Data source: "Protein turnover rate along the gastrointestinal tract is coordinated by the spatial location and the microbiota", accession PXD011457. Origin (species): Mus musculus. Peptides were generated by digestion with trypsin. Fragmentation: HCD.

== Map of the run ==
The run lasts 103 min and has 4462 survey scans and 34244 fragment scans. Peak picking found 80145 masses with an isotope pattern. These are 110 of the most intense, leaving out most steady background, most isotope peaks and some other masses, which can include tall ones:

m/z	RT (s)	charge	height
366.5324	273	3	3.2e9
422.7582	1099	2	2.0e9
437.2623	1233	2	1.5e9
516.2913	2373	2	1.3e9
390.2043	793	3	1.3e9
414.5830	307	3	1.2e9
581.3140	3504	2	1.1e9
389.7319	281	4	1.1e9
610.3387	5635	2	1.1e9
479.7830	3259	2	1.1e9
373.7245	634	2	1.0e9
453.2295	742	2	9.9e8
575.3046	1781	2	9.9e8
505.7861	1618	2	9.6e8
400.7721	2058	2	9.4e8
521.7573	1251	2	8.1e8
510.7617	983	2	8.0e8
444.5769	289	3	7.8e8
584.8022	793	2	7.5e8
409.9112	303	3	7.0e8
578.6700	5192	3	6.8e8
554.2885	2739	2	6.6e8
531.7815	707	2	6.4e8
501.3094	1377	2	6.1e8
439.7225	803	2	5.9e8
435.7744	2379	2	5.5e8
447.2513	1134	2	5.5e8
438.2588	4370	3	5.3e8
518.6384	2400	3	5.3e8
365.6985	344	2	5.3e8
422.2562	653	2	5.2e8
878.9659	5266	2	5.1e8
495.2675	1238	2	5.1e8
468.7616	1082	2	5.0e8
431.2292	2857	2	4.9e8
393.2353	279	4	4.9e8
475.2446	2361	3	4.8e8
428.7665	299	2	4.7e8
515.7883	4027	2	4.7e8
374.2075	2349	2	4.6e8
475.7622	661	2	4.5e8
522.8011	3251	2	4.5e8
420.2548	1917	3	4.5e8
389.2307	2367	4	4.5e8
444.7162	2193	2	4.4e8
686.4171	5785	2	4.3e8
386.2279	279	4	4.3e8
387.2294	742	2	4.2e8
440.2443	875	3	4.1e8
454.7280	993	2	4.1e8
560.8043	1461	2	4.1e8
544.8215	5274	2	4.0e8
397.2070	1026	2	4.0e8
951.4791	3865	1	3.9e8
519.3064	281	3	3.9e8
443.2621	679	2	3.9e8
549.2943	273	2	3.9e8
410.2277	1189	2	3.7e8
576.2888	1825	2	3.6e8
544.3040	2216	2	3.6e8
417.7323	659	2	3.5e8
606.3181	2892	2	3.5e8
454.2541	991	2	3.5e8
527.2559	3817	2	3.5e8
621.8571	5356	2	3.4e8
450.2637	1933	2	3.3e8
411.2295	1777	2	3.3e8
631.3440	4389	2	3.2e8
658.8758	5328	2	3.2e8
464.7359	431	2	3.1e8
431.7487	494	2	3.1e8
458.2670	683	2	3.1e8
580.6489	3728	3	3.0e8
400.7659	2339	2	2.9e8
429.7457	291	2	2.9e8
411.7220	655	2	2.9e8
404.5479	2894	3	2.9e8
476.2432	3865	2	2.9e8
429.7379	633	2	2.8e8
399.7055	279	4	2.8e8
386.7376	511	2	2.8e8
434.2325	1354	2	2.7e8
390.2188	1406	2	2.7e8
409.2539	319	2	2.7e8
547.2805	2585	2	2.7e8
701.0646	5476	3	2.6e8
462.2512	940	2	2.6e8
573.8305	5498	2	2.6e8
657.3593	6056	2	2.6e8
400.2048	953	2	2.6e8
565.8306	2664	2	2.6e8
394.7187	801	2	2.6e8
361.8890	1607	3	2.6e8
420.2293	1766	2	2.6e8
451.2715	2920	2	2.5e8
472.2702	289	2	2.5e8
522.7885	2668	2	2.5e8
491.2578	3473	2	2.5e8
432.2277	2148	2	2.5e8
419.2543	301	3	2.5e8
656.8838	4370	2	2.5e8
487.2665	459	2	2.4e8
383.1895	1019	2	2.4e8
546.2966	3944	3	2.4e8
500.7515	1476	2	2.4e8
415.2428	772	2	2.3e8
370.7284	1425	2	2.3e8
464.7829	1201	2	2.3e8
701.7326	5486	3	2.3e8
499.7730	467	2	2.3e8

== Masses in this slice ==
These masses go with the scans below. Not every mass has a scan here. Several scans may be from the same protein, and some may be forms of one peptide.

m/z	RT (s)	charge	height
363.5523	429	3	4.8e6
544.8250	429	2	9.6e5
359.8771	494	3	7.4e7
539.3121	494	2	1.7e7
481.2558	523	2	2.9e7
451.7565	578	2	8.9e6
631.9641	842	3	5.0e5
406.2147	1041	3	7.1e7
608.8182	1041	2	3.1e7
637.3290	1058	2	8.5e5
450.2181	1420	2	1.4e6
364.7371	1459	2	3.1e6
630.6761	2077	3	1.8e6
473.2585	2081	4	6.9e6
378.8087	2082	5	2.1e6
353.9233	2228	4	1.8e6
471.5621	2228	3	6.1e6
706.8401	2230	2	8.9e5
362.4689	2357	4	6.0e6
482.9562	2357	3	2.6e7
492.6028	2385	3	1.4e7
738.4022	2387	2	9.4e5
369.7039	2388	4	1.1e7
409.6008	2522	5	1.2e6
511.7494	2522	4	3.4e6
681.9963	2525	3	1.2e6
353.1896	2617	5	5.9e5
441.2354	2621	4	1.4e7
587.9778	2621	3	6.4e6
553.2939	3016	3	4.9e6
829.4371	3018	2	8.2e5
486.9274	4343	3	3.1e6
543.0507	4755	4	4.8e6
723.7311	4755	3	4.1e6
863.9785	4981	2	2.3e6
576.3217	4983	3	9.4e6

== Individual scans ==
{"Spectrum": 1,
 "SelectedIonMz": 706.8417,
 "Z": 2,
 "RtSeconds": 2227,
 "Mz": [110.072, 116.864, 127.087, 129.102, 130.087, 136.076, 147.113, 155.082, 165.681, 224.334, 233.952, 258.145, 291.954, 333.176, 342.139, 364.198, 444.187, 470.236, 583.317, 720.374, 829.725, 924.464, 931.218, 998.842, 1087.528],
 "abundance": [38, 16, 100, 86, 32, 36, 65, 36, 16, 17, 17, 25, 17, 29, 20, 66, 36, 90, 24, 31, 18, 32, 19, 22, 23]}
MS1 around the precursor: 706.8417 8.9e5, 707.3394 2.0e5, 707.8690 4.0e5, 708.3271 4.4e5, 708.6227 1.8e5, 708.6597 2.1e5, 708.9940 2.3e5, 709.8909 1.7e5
Proposed peptides:
1. GPNGYGFHLHGEK | 0.99
Identified fragments:
127.09,a_2
470.24,y_4
129.10,y_1-H2O
147.11,y_1
110.07,imm(H)
136.08,imm(Y)
155.08,b_2
924.46,y_8
130.09,y_1-NH3
720.37,y_6
333.18,y_3
258.15,y_2-H2O
583.32,y_5
1087.53,y_9

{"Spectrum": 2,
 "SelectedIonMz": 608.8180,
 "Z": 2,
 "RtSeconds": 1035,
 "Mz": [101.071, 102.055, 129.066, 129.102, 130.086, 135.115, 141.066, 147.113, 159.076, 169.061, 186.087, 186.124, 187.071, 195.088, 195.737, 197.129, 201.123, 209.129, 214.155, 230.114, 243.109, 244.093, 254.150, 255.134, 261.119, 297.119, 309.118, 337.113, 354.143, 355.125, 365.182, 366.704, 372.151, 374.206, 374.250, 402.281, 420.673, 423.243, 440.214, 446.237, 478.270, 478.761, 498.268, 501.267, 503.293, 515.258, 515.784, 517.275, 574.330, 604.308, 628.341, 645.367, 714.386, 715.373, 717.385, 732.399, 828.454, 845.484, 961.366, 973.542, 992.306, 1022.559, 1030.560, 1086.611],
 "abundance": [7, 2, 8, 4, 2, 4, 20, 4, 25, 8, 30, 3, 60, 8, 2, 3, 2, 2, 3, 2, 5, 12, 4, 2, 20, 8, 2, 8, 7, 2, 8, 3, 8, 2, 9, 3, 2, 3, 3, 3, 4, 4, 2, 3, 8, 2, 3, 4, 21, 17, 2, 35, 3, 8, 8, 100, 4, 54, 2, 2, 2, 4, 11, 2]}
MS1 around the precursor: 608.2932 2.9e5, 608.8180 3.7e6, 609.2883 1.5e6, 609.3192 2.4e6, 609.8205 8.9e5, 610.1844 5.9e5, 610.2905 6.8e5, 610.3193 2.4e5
Proposed peptides:
1. GEGQLSAAERAK | 0.99
Identified fragments:
732.40,y_7
187.07,b_2
845.48,y_8
645.37,y_6
186.09,int. GQ
159.08,a_2
574.33,y_5
244.09,b_3
1030.56,y_10
374.25,y_3
715.37,y_7-NH3
372.15,b_4
503.29,y_4
169.06,b_2-H2O
101.07,imm(Q)
354.14,b_4-H2O
828.45,y_8-NH3
478.27,y_9-H2O++
129.10,y_1-H2O
147.11,y_1
478.76,y_9-NH3++
366.70,y_7++
714.39,y_7-H2O
515.78,y_10++
423.24,y_8++
628.34,y_6-NH3
230.11,int. SAA
130.09,y_1-NH3
201.12,y_2-NH3
102.06,imm(E)
973.54,y_9
355.13,b_4-NH3

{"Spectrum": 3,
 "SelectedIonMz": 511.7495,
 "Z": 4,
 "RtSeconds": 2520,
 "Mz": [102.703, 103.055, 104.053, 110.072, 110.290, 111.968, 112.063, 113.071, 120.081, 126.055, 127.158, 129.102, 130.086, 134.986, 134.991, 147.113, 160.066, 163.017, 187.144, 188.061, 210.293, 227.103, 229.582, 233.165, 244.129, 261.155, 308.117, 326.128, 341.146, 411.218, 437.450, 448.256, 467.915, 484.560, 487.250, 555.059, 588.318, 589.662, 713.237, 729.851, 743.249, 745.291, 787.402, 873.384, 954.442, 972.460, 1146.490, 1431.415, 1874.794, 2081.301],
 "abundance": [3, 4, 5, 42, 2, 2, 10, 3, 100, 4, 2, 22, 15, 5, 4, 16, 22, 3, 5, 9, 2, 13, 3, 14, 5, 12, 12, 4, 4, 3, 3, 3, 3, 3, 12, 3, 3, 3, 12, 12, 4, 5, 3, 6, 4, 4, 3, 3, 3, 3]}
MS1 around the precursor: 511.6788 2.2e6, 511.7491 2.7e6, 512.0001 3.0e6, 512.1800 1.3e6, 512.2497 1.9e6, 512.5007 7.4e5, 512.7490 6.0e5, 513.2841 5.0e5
Proposed peptides:
1. FLGMHPC(cam)ERSDKVPENK | 0.90
Identified fragments:
120.08,imm(F)
110.07,imm(H)
129.10,y_1-H2O
147.11,y_1
130.09,y_1-NH3
233.17,a_2
227.10,int. PE
487.25,y_4
729.85,y_12++
745.29,int. PC(cam)ERSD
244.13,y_4++
104.05,imm(M)
326.13,int. GMH
341.15,int. PEN

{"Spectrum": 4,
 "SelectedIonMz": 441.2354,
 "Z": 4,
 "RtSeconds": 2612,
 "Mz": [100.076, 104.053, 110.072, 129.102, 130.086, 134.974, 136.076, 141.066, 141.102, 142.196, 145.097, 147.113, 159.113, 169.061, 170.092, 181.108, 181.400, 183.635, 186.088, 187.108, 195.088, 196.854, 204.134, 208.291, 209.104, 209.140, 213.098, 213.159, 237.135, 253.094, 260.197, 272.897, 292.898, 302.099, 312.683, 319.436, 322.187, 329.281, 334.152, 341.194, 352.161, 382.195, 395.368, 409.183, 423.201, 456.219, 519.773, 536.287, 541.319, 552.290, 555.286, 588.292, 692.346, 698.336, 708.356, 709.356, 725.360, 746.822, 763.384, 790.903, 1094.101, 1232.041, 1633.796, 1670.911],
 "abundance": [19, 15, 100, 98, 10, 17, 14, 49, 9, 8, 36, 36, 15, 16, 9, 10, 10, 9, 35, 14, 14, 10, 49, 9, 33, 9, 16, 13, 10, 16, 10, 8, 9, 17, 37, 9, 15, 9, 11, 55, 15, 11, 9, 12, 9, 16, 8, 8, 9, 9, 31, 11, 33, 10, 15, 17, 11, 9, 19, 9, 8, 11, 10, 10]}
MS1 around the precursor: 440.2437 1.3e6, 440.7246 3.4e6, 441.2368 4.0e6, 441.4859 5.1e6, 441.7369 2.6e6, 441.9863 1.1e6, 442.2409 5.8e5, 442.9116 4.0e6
Proposed peptides:
1. ANIRNMSVIAHVDHGK | 0.99
Identified fragments:
110.07,imm(H)
129.10,y_1-H2O
341.19,y_3
204.13,y_2
147.11,y_1
186.09,b_2
692.35,y_6
555.29,y_5
763.38,y_7
456.22,y_4
169.06,b_2-NH3
322.19,int. IAH
104.05,imm(M)
352.16,int. HVD
187.11,y_2-NH3
409.18,int. VDHG
382.20,y_7++
130.09,y_1-NH3
552.29,b_5-NH3
423.20,int. AHVD

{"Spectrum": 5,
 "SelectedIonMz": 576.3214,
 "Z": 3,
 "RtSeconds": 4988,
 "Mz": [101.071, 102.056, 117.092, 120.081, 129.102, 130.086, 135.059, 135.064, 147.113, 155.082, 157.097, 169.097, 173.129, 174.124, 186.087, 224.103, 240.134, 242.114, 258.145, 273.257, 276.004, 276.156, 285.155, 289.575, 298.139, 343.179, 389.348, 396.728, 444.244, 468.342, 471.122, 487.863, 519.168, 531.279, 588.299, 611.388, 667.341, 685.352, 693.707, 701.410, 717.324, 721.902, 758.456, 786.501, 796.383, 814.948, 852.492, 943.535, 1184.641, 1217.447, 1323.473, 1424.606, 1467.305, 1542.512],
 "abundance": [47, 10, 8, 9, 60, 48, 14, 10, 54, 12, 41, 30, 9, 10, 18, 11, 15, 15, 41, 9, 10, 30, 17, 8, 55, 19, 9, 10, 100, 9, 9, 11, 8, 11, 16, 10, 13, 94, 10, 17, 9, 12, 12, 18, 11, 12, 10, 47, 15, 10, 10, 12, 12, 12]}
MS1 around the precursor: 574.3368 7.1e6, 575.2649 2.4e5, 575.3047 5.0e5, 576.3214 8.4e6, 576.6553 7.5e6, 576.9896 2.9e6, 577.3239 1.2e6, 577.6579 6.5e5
Proposed peptides:
1. VGQFIRLVEPGSPAEK | 0.99
Identified fragments:
444.24,y_4
685.35,y_7
129.10,a_2
298.14,int. PAE
147.11,y_1
130.09,y_1-NH3
101.07,imm(Q)
258.15,y_2-H2O
157.10,b_2
169.10,int. PA
276.16,y_2
343.18,y_7++
186.09,int. GQ
701.41,b_6
285.16,b_3
588.30,y_6
242.11,int. PGS
667.34,y_7-H2O
155.08,int. PG
721.90,y_13++
796.38,y_8-H2O
531.28,y_5
224.10,int. PGS-H2O
102.06,imm(E)
120.08,imm(F)

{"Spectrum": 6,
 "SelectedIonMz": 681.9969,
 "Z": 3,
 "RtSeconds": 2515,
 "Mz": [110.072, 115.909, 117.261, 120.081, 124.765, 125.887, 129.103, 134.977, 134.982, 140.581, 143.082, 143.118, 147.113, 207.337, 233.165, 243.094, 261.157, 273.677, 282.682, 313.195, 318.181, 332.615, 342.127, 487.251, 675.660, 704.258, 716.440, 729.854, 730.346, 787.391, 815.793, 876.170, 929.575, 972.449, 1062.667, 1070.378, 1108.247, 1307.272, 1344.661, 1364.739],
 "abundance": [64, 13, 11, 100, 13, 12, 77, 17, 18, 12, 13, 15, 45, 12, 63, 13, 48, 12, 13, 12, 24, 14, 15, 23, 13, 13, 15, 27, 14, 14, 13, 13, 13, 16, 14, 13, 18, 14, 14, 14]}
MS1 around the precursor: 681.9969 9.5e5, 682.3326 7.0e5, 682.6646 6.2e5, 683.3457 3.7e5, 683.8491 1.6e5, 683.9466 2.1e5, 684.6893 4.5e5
Same neutral mass as scan 3, in a different charge state and at about the same time. Shared peaks include that scan's y_1, y_4 and y_12++.
Proposed peptides:
1. FLGMHPC(cam)ERSDKVPENK | 0.90
Identified fragments:
120.08,imm(F)
129.10,y_1-H2O
110.07,imm(H)
233.17,a_2
261.16,b_2
147.11,y_1
729.85,y_12++
318.18,b_3
487.25,y_4

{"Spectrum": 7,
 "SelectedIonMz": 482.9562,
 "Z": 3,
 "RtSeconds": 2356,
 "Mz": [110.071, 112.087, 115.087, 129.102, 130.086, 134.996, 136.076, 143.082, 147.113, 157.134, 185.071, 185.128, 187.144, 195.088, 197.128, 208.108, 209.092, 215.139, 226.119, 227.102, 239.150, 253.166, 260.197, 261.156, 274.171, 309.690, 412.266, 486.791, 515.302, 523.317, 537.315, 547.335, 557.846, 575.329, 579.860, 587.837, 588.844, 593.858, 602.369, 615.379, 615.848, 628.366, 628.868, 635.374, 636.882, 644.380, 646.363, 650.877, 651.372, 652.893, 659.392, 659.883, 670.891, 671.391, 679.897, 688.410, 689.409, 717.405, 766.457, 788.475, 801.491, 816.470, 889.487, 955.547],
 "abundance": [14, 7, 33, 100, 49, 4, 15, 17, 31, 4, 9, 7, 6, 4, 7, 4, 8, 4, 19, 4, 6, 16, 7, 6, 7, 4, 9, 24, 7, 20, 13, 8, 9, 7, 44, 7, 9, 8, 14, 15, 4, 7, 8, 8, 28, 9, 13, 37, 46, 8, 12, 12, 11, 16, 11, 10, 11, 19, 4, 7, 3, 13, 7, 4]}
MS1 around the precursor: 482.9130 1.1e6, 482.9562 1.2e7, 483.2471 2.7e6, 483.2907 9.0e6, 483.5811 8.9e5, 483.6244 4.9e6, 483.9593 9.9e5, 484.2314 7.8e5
Proposed peptides:
1. AALRYAAVRTLNK | 0.99
Identified fragments:
129.10,y_1-H2O
130.09,y_1-NH3
650.88,b_12++
115.09,a_2
147.11,y_1
486.79,b_9++
717.41,b_7
143.08,b_2
136.08,imm(Y)
646.36,b_6
537.32,b_10++
816.47,b_8
679.90,y_12-NH3++
689.41,a_7
688.41,y_12++
412.27,b_4
644.38,y_11-NH3++
547.34,a_5
593.86,b_11++
652.89,y_11++
112.09,imm(R-NH3)
788.48,a_8
587.84,y_10-NH3++
575.33,b_5
261.16,y_2
955.55,b_9-NH3
801.49,y_7

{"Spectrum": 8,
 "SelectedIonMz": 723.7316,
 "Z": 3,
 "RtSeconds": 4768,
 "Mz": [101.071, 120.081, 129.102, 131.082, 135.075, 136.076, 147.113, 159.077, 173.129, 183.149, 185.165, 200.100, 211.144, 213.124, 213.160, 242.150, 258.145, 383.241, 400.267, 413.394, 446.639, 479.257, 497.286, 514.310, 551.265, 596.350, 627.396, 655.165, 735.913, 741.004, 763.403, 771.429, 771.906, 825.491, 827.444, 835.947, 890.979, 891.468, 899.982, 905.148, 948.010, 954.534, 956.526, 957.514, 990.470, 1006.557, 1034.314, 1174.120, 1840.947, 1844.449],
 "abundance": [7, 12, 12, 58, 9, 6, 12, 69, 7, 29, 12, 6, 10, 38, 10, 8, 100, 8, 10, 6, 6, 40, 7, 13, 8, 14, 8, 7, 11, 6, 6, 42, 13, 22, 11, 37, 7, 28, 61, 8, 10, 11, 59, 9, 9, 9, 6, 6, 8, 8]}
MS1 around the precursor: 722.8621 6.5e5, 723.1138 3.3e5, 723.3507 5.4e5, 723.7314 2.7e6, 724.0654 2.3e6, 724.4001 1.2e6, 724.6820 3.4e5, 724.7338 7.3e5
Proposed peptides:
1. SAVLQEARVFNETPINPRK | 0.99
Identified fragments:
258.15,b_3
159.08,b_2
899.98,y_15++
956.53,y_16++
131.08,a_2
771.43,y_13++
835.95,y_14++
183.15,int. PI-CO
891.47,y_15-NH3++
825.49,y_7
514.31,y_4
771.91,b_14++
185.17,int. VL-CO
129.10,y_1-H2O
147.11,y_1
120.08,imm(F)
827.44,y_14-NH3++
735.91,y_12++
954.53,b_9
213.16,int. VL
211.14,int. PI
948.01,y_16-NH3++
400.27,y_3
383.24,y_3-NH3
627.40,y_5
242.15,int. LQ
497.29,y_4-NH3
101.07,imm(Q)
890.98,y_15-H2O++

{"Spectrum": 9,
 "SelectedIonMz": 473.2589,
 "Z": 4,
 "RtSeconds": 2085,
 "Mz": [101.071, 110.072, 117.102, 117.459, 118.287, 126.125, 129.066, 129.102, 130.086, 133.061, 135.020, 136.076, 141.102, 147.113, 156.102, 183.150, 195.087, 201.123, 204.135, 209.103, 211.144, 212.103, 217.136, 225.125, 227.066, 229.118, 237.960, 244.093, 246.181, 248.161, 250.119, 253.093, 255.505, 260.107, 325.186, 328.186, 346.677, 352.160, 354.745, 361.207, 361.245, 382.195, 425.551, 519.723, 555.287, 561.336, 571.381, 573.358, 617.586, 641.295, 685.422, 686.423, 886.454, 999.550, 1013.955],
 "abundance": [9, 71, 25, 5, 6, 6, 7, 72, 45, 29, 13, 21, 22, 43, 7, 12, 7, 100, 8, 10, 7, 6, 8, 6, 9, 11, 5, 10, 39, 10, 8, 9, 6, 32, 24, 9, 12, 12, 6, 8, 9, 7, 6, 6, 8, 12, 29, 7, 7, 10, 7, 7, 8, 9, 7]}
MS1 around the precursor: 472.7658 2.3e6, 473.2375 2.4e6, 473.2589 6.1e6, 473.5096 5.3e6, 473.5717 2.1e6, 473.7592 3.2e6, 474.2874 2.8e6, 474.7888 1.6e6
Against scan 4, this peptide measures about 128.09 Da heavier. The peaks in common include that scan's y_1, y_2, y_5 and y_7++.
Proposed peptides:
1. KANIRNMSVIAHVDHGK | 0.90
Identified fragments:
129.10,y_1-H2O
110.07,imm(H)
130.09,y_1-NH3
147.11,y_1
352.16,int. HVD
346.68,y_6++
555.29,y_5
204.14,y_2
382.20,y_7++

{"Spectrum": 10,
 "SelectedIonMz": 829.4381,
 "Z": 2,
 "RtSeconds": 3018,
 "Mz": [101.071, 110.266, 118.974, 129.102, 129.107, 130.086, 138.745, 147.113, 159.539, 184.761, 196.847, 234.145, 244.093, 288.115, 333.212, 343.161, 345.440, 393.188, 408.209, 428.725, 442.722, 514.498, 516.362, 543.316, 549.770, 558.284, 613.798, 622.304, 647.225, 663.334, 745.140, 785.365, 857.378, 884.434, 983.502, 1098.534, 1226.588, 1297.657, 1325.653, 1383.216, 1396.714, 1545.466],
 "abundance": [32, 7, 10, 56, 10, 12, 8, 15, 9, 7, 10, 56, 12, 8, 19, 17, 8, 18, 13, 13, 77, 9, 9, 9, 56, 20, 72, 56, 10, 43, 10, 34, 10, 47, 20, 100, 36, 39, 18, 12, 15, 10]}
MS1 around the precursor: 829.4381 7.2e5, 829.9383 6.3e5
Proposed peptides:
1. GGRHVDYVVDQVVSK | 0.99
Identified fragments:
1098.53,b_10
442.72,b_8++
613.80,b_11++
549.77,b_10++
622.30,b_6
129.10,y_1-H2O
234.15,y_2
884.43,b_8
663.33,b_12++
1297.66,a_12
1226.59,b_11
785.37,b_7
101.07,imm(Q)
983.50,b_9
333.21,y_3
393.19,b_7++
1325.65,b_12
343.16,int. VDQ
147.11,y_1
408.21,b_4
130.09,y_1-NH3
244.09,int. DQ
543.32,y_5-NH3

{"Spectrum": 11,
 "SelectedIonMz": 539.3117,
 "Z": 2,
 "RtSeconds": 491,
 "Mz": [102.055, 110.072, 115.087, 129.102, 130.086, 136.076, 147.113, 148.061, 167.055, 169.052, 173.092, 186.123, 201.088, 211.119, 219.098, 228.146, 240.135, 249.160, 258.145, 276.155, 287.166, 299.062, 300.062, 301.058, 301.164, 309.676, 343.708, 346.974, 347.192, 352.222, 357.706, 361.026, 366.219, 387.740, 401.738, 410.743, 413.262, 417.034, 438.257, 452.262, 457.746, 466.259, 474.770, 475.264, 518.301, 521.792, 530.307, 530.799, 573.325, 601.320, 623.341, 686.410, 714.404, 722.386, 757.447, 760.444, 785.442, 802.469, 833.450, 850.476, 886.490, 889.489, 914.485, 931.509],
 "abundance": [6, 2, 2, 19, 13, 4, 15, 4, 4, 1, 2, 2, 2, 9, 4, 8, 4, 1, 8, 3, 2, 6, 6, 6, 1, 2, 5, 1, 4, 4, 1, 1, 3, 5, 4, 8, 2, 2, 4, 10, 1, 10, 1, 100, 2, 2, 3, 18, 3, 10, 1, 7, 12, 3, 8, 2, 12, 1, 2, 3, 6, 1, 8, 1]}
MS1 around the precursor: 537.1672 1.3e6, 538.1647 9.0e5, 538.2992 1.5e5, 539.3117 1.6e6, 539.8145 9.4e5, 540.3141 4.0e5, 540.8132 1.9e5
Proposed peptides:
1. ARARYLAEK | 0.99
Identified fragments:
129.10,y_1-H2O
530.80,parent-NH3++
147.11,y_1
130.09,y_1-NH3
785.44,b_7-NH3
714.40,b_6-NH3
466.26,b_8++
601.32,b_5-NH3
211.12,b_2-NH3
258.15,y_2-H2O
228.15,b_2
914.49,b_8-NH3
102.06,imm(E)
438.26,b_4-NH3
401.74,b_7++
347.19,y_3
136.08,imm(Y)
276.16,y_2
530.31,parent-H2O++
850.48,y_7
366.22,b_6++
309.68,b_5++
201.09,int. AE
833.45,y_7-NH3
173.09,int. AE-CO
357.71,b_6-NH3++
931.51,b_8
301.16,b_5-NH3++
623.34,y_5
457.75,b_8-NH3++
802.47,b_7

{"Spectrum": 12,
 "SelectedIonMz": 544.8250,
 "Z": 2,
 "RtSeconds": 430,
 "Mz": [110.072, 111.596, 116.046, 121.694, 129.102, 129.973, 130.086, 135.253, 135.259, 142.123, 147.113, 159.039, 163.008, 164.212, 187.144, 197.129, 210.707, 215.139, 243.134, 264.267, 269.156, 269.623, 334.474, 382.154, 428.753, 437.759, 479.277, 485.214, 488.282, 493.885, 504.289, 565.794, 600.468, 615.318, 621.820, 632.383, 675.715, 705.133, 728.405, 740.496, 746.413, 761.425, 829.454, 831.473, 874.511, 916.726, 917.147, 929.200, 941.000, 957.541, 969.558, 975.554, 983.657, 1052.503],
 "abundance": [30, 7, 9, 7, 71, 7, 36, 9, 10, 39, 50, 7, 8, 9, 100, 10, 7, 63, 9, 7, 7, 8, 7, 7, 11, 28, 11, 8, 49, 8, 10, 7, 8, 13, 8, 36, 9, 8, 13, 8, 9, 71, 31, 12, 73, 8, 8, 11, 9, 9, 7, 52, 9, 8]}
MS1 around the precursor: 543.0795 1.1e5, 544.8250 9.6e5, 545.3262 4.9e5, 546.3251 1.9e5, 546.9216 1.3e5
Proposed peptides:
1. ITIENRSKK | 0.98
Identified fragments:
187.14,a_2
874.51,y_7
761.43,y_6
129.10,y_1-H2O
215.14,b_2
975.55,y_8
147.11,y_1
488.28,y_8++
632.38,y_5
130.09,y_1-NH3
437.76,y_7++
428.75,y_7-H2O++
479.28,y_8-H2O++
197.13,b_2-H2O
243.13,int. IE
957.54,y_8-H2O

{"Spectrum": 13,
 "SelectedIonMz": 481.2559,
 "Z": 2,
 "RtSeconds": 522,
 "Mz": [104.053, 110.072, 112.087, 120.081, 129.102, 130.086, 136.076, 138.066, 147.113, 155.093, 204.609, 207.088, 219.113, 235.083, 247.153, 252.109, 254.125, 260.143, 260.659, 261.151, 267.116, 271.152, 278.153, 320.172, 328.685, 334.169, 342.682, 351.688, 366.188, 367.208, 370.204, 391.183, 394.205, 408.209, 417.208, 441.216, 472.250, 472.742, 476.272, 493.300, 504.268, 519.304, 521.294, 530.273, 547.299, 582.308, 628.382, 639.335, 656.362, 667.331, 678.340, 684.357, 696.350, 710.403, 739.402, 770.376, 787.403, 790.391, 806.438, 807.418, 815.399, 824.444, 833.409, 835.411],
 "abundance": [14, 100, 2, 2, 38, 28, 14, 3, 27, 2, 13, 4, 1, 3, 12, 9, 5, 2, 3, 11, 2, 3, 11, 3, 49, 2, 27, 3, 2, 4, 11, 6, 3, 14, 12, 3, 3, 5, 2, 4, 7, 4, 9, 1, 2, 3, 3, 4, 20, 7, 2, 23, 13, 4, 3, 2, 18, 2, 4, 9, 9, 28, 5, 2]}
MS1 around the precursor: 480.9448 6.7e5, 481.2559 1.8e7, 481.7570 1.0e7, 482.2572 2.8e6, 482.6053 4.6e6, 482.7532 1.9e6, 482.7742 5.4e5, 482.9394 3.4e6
Proposed peptides:
1. HNRLYMK | 0.99
Identified fragments:
110.07,imm(H)
129.10,y_1-H2O
824.44,y_6
130.09,y_1-NH3
342.68,b_5++
147.11,y_1
684.36,b_5
656.36,a_5
787.40,a_6
104.05,imm(M)
408.21,b_3
136.08,imm(Y)
261.15,b_4++
278.15,y_2
807.42,y_6-NH3
521.29,b_4
815.40,b_6
252.11,b_2
504.27,b_4-NH3
667.33,b_5-NH3
391.18,b_3-NH3
472.74,parent-NH3++
710.40,y_5
493.30,a_4
235.08,b_2-NH3
271.15,int. NR
472.25,parent-H2O++
441.22,y_3
260.14,y_2-H2O
547.30,int. NRLY
112.09,imm(R-NH3)
334.17,b_5-NH3++

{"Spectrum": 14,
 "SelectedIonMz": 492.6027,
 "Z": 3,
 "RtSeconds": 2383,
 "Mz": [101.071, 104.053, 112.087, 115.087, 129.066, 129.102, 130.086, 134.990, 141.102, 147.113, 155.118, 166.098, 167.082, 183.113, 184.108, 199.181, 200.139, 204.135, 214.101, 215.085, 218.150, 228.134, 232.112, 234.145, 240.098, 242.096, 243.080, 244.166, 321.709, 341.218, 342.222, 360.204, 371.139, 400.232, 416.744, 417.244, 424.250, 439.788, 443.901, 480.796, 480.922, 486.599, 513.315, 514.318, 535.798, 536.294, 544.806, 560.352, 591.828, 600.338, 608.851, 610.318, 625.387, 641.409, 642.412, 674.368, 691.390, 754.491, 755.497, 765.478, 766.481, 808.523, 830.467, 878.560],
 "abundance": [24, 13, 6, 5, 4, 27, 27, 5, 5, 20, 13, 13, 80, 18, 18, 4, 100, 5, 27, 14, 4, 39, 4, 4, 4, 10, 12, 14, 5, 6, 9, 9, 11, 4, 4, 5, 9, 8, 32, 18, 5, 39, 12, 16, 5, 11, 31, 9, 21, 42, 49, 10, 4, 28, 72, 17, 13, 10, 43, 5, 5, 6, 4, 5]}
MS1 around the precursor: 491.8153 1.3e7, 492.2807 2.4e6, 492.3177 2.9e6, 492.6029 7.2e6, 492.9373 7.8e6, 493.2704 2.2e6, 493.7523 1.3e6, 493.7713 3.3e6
Proposed peptides:
1. QMQQIRMSLRGK | 0.99
Identified fragments:
608.85,y_10++
600.34,y_10-NH3++
486.60,parent-H2O+++
130.09,y_1-NH3
129.10,y_1-H2O
101.07,a_1
147.11,y_1
480.80,y_8++
674.37,y_11++
104.05,imm(M)
691.39,y_6
243.08,b_2-NH3
371.14,b_3-NH3
242.10,b_2-H2O
560.35,y_5
424.25,y_7++
112.09,imm(R-NH3)
204.14,y_2
232.11,a_2
830.47,y_7-NH3

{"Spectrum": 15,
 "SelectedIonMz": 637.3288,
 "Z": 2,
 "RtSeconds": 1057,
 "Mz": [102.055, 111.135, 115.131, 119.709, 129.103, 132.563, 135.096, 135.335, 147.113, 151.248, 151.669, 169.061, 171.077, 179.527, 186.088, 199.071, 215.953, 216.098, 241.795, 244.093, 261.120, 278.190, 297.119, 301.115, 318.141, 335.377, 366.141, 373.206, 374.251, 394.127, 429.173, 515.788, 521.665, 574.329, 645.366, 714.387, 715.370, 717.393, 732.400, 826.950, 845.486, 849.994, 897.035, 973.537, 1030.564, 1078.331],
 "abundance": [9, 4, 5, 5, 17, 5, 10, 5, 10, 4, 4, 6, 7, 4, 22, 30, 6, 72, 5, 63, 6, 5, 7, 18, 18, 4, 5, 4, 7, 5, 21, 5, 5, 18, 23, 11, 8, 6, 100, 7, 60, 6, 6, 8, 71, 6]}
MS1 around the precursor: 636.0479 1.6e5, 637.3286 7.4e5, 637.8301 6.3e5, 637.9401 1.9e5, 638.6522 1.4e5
Against scan 2, this peptide measures about 57.02 Da heavier. Shared peaks include that scan's y_3, y_5, y_6, y_7, y_8, y_9, y_10 and y_10++. Moved by the same mass: that scan's b_2 to 244.09, b_3 to 301.12, b_4 to 429.17.
Proposed peptides:
1. (cam)-GEGQLSAAERAK | 0.65
2. GE(cam)GQLSAAERAK | 0.05
Identified fragments, taking the likeliest candidate:
732.40,y_7
216.10,a_2
1030.56,y_10
244.09,b_2
845.49,y_8
645.37,y_6
186.09,int. GQ
429.17,b_4
574.33,y_5
301.12,b_3
129.10,y_1-H2O
714.39,y_7-H2O
147.11,y_1
102.06,imm(E)
973.54,y_9
715.37,y_7-NH3
374.25,y_3
515.79,y_10++

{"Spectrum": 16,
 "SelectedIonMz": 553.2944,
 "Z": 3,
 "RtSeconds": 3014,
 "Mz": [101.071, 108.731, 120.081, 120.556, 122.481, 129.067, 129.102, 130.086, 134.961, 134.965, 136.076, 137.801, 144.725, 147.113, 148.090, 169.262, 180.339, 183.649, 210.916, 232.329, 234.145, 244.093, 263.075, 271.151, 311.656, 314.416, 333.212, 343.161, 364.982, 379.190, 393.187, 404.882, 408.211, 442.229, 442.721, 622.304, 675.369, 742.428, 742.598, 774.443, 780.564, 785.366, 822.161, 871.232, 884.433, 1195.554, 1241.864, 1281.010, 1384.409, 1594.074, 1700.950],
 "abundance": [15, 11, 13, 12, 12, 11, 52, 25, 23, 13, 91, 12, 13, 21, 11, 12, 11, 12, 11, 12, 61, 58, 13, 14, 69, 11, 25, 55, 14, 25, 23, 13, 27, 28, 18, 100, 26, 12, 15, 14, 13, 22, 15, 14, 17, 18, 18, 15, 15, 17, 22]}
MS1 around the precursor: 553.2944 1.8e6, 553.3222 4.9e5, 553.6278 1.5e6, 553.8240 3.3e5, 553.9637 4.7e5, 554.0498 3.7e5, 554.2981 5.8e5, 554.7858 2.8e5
The same neutral mass as scan 10, at another charge and at about the same time. Shared peaks include scan 10's b_6, b_7, b_7++, b_8, b_8++, y_1, y_2 and y_3.
Proposed peptides:
1. GGRHVDYVVDQVVSK | 0.99
Identified fragments:
622.30,b_6
136.08,imm(Y)
311.66,b_6++
234.15,y_2
244.09,int. DQ
343.16,int. VDQ
129.10,y_1-H2O
442.23,int. VVDQ
408.21,b_4
675.37,y_6
130.09,y_1-NH3
333.21,y_3
393.19,b_7++
785.37,b_7
147.11,y_1
442.72,b_8++
884.43,b_8
101.07,imm(Q)
271.15,b_3

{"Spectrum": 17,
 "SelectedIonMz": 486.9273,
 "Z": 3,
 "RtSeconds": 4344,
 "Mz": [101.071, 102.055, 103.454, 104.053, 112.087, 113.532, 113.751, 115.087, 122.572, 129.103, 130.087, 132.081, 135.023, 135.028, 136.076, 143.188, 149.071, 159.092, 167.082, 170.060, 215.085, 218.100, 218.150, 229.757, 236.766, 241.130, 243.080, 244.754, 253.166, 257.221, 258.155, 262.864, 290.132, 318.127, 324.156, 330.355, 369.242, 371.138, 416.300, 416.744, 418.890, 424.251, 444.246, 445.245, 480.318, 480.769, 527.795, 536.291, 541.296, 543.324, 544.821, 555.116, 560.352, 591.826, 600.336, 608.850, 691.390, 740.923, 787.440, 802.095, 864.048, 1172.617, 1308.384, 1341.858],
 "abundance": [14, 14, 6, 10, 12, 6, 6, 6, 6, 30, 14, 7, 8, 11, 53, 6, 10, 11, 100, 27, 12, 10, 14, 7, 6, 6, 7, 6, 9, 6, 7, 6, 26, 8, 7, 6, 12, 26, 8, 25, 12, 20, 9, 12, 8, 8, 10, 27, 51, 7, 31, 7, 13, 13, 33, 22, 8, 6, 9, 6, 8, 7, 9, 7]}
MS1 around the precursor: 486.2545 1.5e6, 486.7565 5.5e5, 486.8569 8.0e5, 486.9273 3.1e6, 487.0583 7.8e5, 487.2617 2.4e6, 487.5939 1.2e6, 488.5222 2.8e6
Relative to scan 14, this peptide measures about 17.03 Da lighter. Recurring here: scan 14's y_5, y_6, y_7++ and y_10++.
Proposed peptides:
1. (pyro)-QMQQIRMSLRGK | 0.90
Identified fragments:
600.34,y_10-NH3++
544.82,y_9++
129.10,y_1-H2O
371.14,b_3
608.85,y_10++
424.25,y_7++
130.09,y_1-NH3
101.07,imm(Q)
560.35,y_5
112.09,imm(R-NH3)
215.09,a_2
104.05,imm(M)
691.39,y_6
243.08,b_2
543.32,y_5-NH3

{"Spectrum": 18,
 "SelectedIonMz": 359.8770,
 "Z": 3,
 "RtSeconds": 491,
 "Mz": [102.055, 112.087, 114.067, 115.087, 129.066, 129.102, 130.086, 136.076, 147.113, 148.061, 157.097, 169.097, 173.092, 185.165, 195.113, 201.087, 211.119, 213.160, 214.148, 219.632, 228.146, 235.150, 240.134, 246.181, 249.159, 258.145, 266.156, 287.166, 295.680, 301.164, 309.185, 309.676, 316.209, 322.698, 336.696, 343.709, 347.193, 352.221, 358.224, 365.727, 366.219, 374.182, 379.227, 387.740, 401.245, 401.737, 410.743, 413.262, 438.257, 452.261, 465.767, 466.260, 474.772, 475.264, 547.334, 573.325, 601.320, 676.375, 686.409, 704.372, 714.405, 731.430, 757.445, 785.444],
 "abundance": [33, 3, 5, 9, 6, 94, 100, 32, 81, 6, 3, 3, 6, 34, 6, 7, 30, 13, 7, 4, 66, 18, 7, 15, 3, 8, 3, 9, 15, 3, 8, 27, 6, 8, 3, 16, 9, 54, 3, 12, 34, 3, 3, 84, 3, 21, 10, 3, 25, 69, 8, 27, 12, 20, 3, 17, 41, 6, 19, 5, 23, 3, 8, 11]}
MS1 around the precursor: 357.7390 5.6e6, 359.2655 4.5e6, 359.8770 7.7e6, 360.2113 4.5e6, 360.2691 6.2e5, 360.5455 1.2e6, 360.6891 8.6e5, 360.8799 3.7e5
Same neutral mass as scan 11, at another charge and at about the same time. Recurring here: that scan's b_2, b_5++, b_6++, b_7++, b_8++, y_1 and y_3.
Proposed peptides:
1. ARARYLAEK | 0.99
Identified fragments:
130.09,y_1-NH3
129.10,y_1-H2O
147.11,y_1
228.15,b_2
601.32,b_5-NH3
366.22,b_6++
102.06,imm(E)
136.08,imm(Y)
211.12,b_2-NH3
466.26,b_8++
309.68,b_5++
438.26,b_4-NH3
714.41,b_6-NH3
401.74,b_7++
785.44,b_7-NH3
347.19,y_3
258.15,y_2-H2O
201.09,int. AE
173.09,int. AE-CO
219.63,b_4-NH3++
112.09,imm(R-NH3)
301.16,b_5-NH3++
731.43,b_6

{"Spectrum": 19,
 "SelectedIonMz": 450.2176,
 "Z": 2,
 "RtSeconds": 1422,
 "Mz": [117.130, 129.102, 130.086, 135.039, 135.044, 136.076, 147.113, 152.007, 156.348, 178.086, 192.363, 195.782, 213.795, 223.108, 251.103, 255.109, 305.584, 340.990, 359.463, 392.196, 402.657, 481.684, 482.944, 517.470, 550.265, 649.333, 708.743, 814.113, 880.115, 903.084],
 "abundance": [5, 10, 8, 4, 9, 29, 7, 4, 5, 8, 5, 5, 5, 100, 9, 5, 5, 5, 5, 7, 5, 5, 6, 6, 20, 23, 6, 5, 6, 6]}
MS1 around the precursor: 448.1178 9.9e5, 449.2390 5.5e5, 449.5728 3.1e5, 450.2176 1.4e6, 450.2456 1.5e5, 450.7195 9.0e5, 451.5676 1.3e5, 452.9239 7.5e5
Proposed peptides:
1. SYVGTNMK | 0.95
Identified fragments:
223.11,a_2
136.08,imm(Y)
649.33,y_6
550.27,y_5
129.10,y_1-H2O
251.10,b_2
130.09,y_1-NH3
392.20,y_3
147.11,y_1

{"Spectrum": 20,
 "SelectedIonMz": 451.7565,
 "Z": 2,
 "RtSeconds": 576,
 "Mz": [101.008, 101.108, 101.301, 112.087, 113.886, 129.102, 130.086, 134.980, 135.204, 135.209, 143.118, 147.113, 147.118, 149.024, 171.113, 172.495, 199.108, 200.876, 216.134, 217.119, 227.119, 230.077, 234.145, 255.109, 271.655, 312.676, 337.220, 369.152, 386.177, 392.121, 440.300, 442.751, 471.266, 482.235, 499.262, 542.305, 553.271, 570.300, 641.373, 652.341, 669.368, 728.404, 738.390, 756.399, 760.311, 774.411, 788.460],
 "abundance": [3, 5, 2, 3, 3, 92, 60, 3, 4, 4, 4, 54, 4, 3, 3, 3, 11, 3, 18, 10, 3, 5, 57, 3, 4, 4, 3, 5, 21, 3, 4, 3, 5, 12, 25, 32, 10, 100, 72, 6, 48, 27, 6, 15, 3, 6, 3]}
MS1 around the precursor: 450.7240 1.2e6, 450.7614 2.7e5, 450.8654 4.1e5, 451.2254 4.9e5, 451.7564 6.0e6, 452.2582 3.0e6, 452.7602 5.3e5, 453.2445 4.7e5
Proposed peptides:
1. NDRLAVSK | 0.99
Identified fragments:
570.30,b_5
129.10,y_1-H2O
641.37,a_6
130.09,y_1-NH3
234.15,y_2
147.11,y_1
669.37,b_6
542.31,a_5
728.40,a_7
499.26,b_4
386.18,b_3
216.13,y_2-H2O
756.40,b_7
482.24,b_4-NH3
553.27,b_5-NH3
217.12,y_2-NH3
652.34,b_6-NH3
738.39,b_7-H2O
101.11,imm(K)
369.15,b_3-NH3
471.27,a_4
230.08,b_2
440.30,int. RLAV
143.12,int. AV-CO
337.22,y_6++
442.75,parent-H2O++
112.09,imm(R-NH3)
788.46,y_7
171.11,int. AV

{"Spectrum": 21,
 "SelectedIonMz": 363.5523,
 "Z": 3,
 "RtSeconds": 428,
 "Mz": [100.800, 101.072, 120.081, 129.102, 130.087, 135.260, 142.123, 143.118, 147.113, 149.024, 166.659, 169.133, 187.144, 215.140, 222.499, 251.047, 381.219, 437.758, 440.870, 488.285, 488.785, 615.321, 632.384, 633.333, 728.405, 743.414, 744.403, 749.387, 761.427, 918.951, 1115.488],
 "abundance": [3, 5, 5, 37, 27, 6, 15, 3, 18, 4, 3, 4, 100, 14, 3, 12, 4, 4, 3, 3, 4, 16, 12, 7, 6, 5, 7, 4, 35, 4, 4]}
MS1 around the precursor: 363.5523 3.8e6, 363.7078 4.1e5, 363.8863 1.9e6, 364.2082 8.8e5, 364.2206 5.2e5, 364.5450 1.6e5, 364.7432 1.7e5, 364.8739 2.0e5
Same neutral mass as scan 12, at another charge and at about the same time. Shared peaks include that scan's b_2, y_1, y_5, y_6, y_7++ and y_8++.
Proposed peptides:
1. ITIENRSKK | 0.99
Identified fragments:
187.14,a_2
129.10,y_1-H2O
761.43,y_6
130.09,y_1-NH3
147.11,y_1
215.14,b_2
632.38,y_5
744.40,y_6-NH3
743.41,y_6-H2O
381.22,y_6++
488.79,y_8++ iso1
437.76,y_7++
488.29,y_8++

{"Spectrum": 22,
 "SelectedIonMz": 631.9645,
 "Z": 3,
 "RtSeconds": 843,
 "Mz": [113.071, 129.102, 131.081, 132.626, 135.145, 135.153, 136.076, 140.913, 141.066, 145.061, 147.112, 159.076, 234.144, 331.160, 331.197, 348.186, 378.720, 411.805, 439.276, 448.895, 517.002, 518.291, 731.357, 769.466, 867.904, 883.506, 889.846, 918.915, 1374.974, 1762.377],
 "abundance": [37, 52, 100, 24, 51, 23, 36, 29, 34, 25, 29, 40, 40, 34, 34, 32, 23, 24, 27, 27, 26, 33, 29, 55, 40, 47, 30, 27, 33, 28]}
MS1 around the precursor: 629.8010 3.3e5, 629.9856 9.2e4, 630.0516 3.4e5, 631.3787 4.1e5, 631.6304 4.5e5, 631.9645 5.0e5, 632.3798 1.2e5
Proposed peptides:
1. ASGSENEGDYNPGRKPSK selected as M+1 | 0.90
Identified fragments:
131.08,a_2
769.47,y_7
129.10,y_1-H2O
883.51,y_8
867.90,y_16++
234.14,y_2
159.08,b_2
136.08,imm(Y)
331.20,y_3
141.07,b_2-H2O
731.36,y_13++
147.11,y_1
439.28,int. PGRK
145.06,int. SG

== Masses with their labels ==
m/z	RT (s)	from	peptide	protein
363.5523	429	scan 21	ITIENRSKK	Top2b
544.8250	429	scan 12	ITIENRSKK	Top2b
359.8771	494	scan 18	ARARYLAEK	Eef2
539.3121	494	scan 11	ARARYLAEK	Eef2
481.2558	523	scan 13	HNRLYMK	Eef2
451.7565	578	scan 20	NDRLAVSK	Copg1 (or a close relative)
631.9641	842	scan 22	ASGSENEGDYNPGRKPSK selected as M+1	Top2b
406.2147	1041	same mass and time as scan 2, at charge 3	GEGQLSAAERAK	Eef2
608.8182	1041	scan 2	GEGQLSAAERAK	Eef2
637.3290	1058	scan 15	(cam)-GEGQLSAAERAK (uncertain)	Eef2, if the peptide is right
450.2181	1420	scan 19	SYVGTNMK	Gbf1
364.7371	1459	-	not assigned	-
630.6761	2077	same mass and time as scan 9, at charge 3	KANIRNMSVIAHVDHGK	Eef2
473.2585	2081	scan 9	KANIRNMSVIAHVDHGK	Eef2
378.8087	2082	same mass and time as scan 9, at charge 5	KANIRNMSVIAHVDHGK	Eef2
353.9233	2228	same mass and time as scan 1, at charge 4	GPNGYGFHLHGEK	Nherf1
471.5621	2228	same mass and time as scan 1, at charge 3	GPNGYGFHLHGEK	Nherf1
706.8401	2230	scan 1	GPNGYGFHLHGEK	Nherf1
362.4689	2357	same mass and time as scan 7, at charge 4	AALRYAAVRTLNK	Copg1
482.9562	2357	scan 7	AALRYAAVRTLNK	Copg1
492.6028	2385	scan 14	QMQQIRMSLRGK	Rplp0
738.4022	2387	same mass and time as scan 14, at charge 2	QMQQIRMSLRGK	Rplp0
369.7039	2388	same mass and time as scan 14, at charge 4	QMQQIRMSLRGK	Rplp0
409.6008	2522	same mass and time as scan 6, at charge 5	FLGMHPC(cam)ERSDKVPENK	Copg1
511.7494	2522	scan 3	FLGMHPC(cam)ERSDKVPENK	Copg1
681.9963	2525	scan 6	FLGMHPC(cam)ERSDKVPENK	Copg1
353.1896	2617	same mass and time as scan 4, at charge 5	ANIRNMSVIAHVDHGK	Eef2
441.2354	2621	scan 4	ANIRNMSVIAHVDHGK	Eef2
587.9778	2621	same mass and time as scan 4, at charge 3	ANIRNMSVIAHVDHGK	Eef2
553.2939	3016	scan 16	GGRHVDYVVDQVVSK	Top2b
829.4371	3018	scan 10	GGRHVDYVVDQVVSK	Top2b
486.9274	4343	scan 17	(pyro)-QMQQIRMSLRGK	Rplp0
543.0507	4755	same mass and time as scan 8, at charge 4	SAVLQEARVFNETPINPRK	Copg1
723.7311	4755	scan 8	SAVLQEARVFNETPINPRK	Copg1
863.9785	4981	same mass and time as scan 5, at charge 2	VGQFIRLVEPGSPAEK	Nherf1
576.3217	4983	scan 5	VGQFIRLVEPGSPAEK	Nherf1

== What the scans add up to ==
- Scans 1 and 5: 2 peptides of Na(+)/H(+) exchange regulatory cofactor NHE-RF1 (Nherf1, P70441). These scans cover residues 20-32 and 35-50 of its 355 residues.
- Scans 2, 4, 9, 11, 13 and 18: 5 peptides of Elongation factor 2 (Eef2, P58252). These scans cover residues 16-32, 240-251, 599-605 and 630-638 of its 858 residues. Scan 15 may belong here too.
- Scans 3, 6, 7, 8 and 20: 4 peptides of Coatomer subunit gamma-1 (Copg1, Q9QZE5). These scans cover residues 25-43, 206-213, 301-313 and 807-823 of its 874 residues. 1 of the peptides could also come from a close relative.
- Scans 10, 12, 16, 21 and 22: 3 peptides of DNA topoisomerase 2-beta (Top2b, Q64511). These scans cover residues 331-345, 1072-1080 and 1536-1553 of its 1612 residues.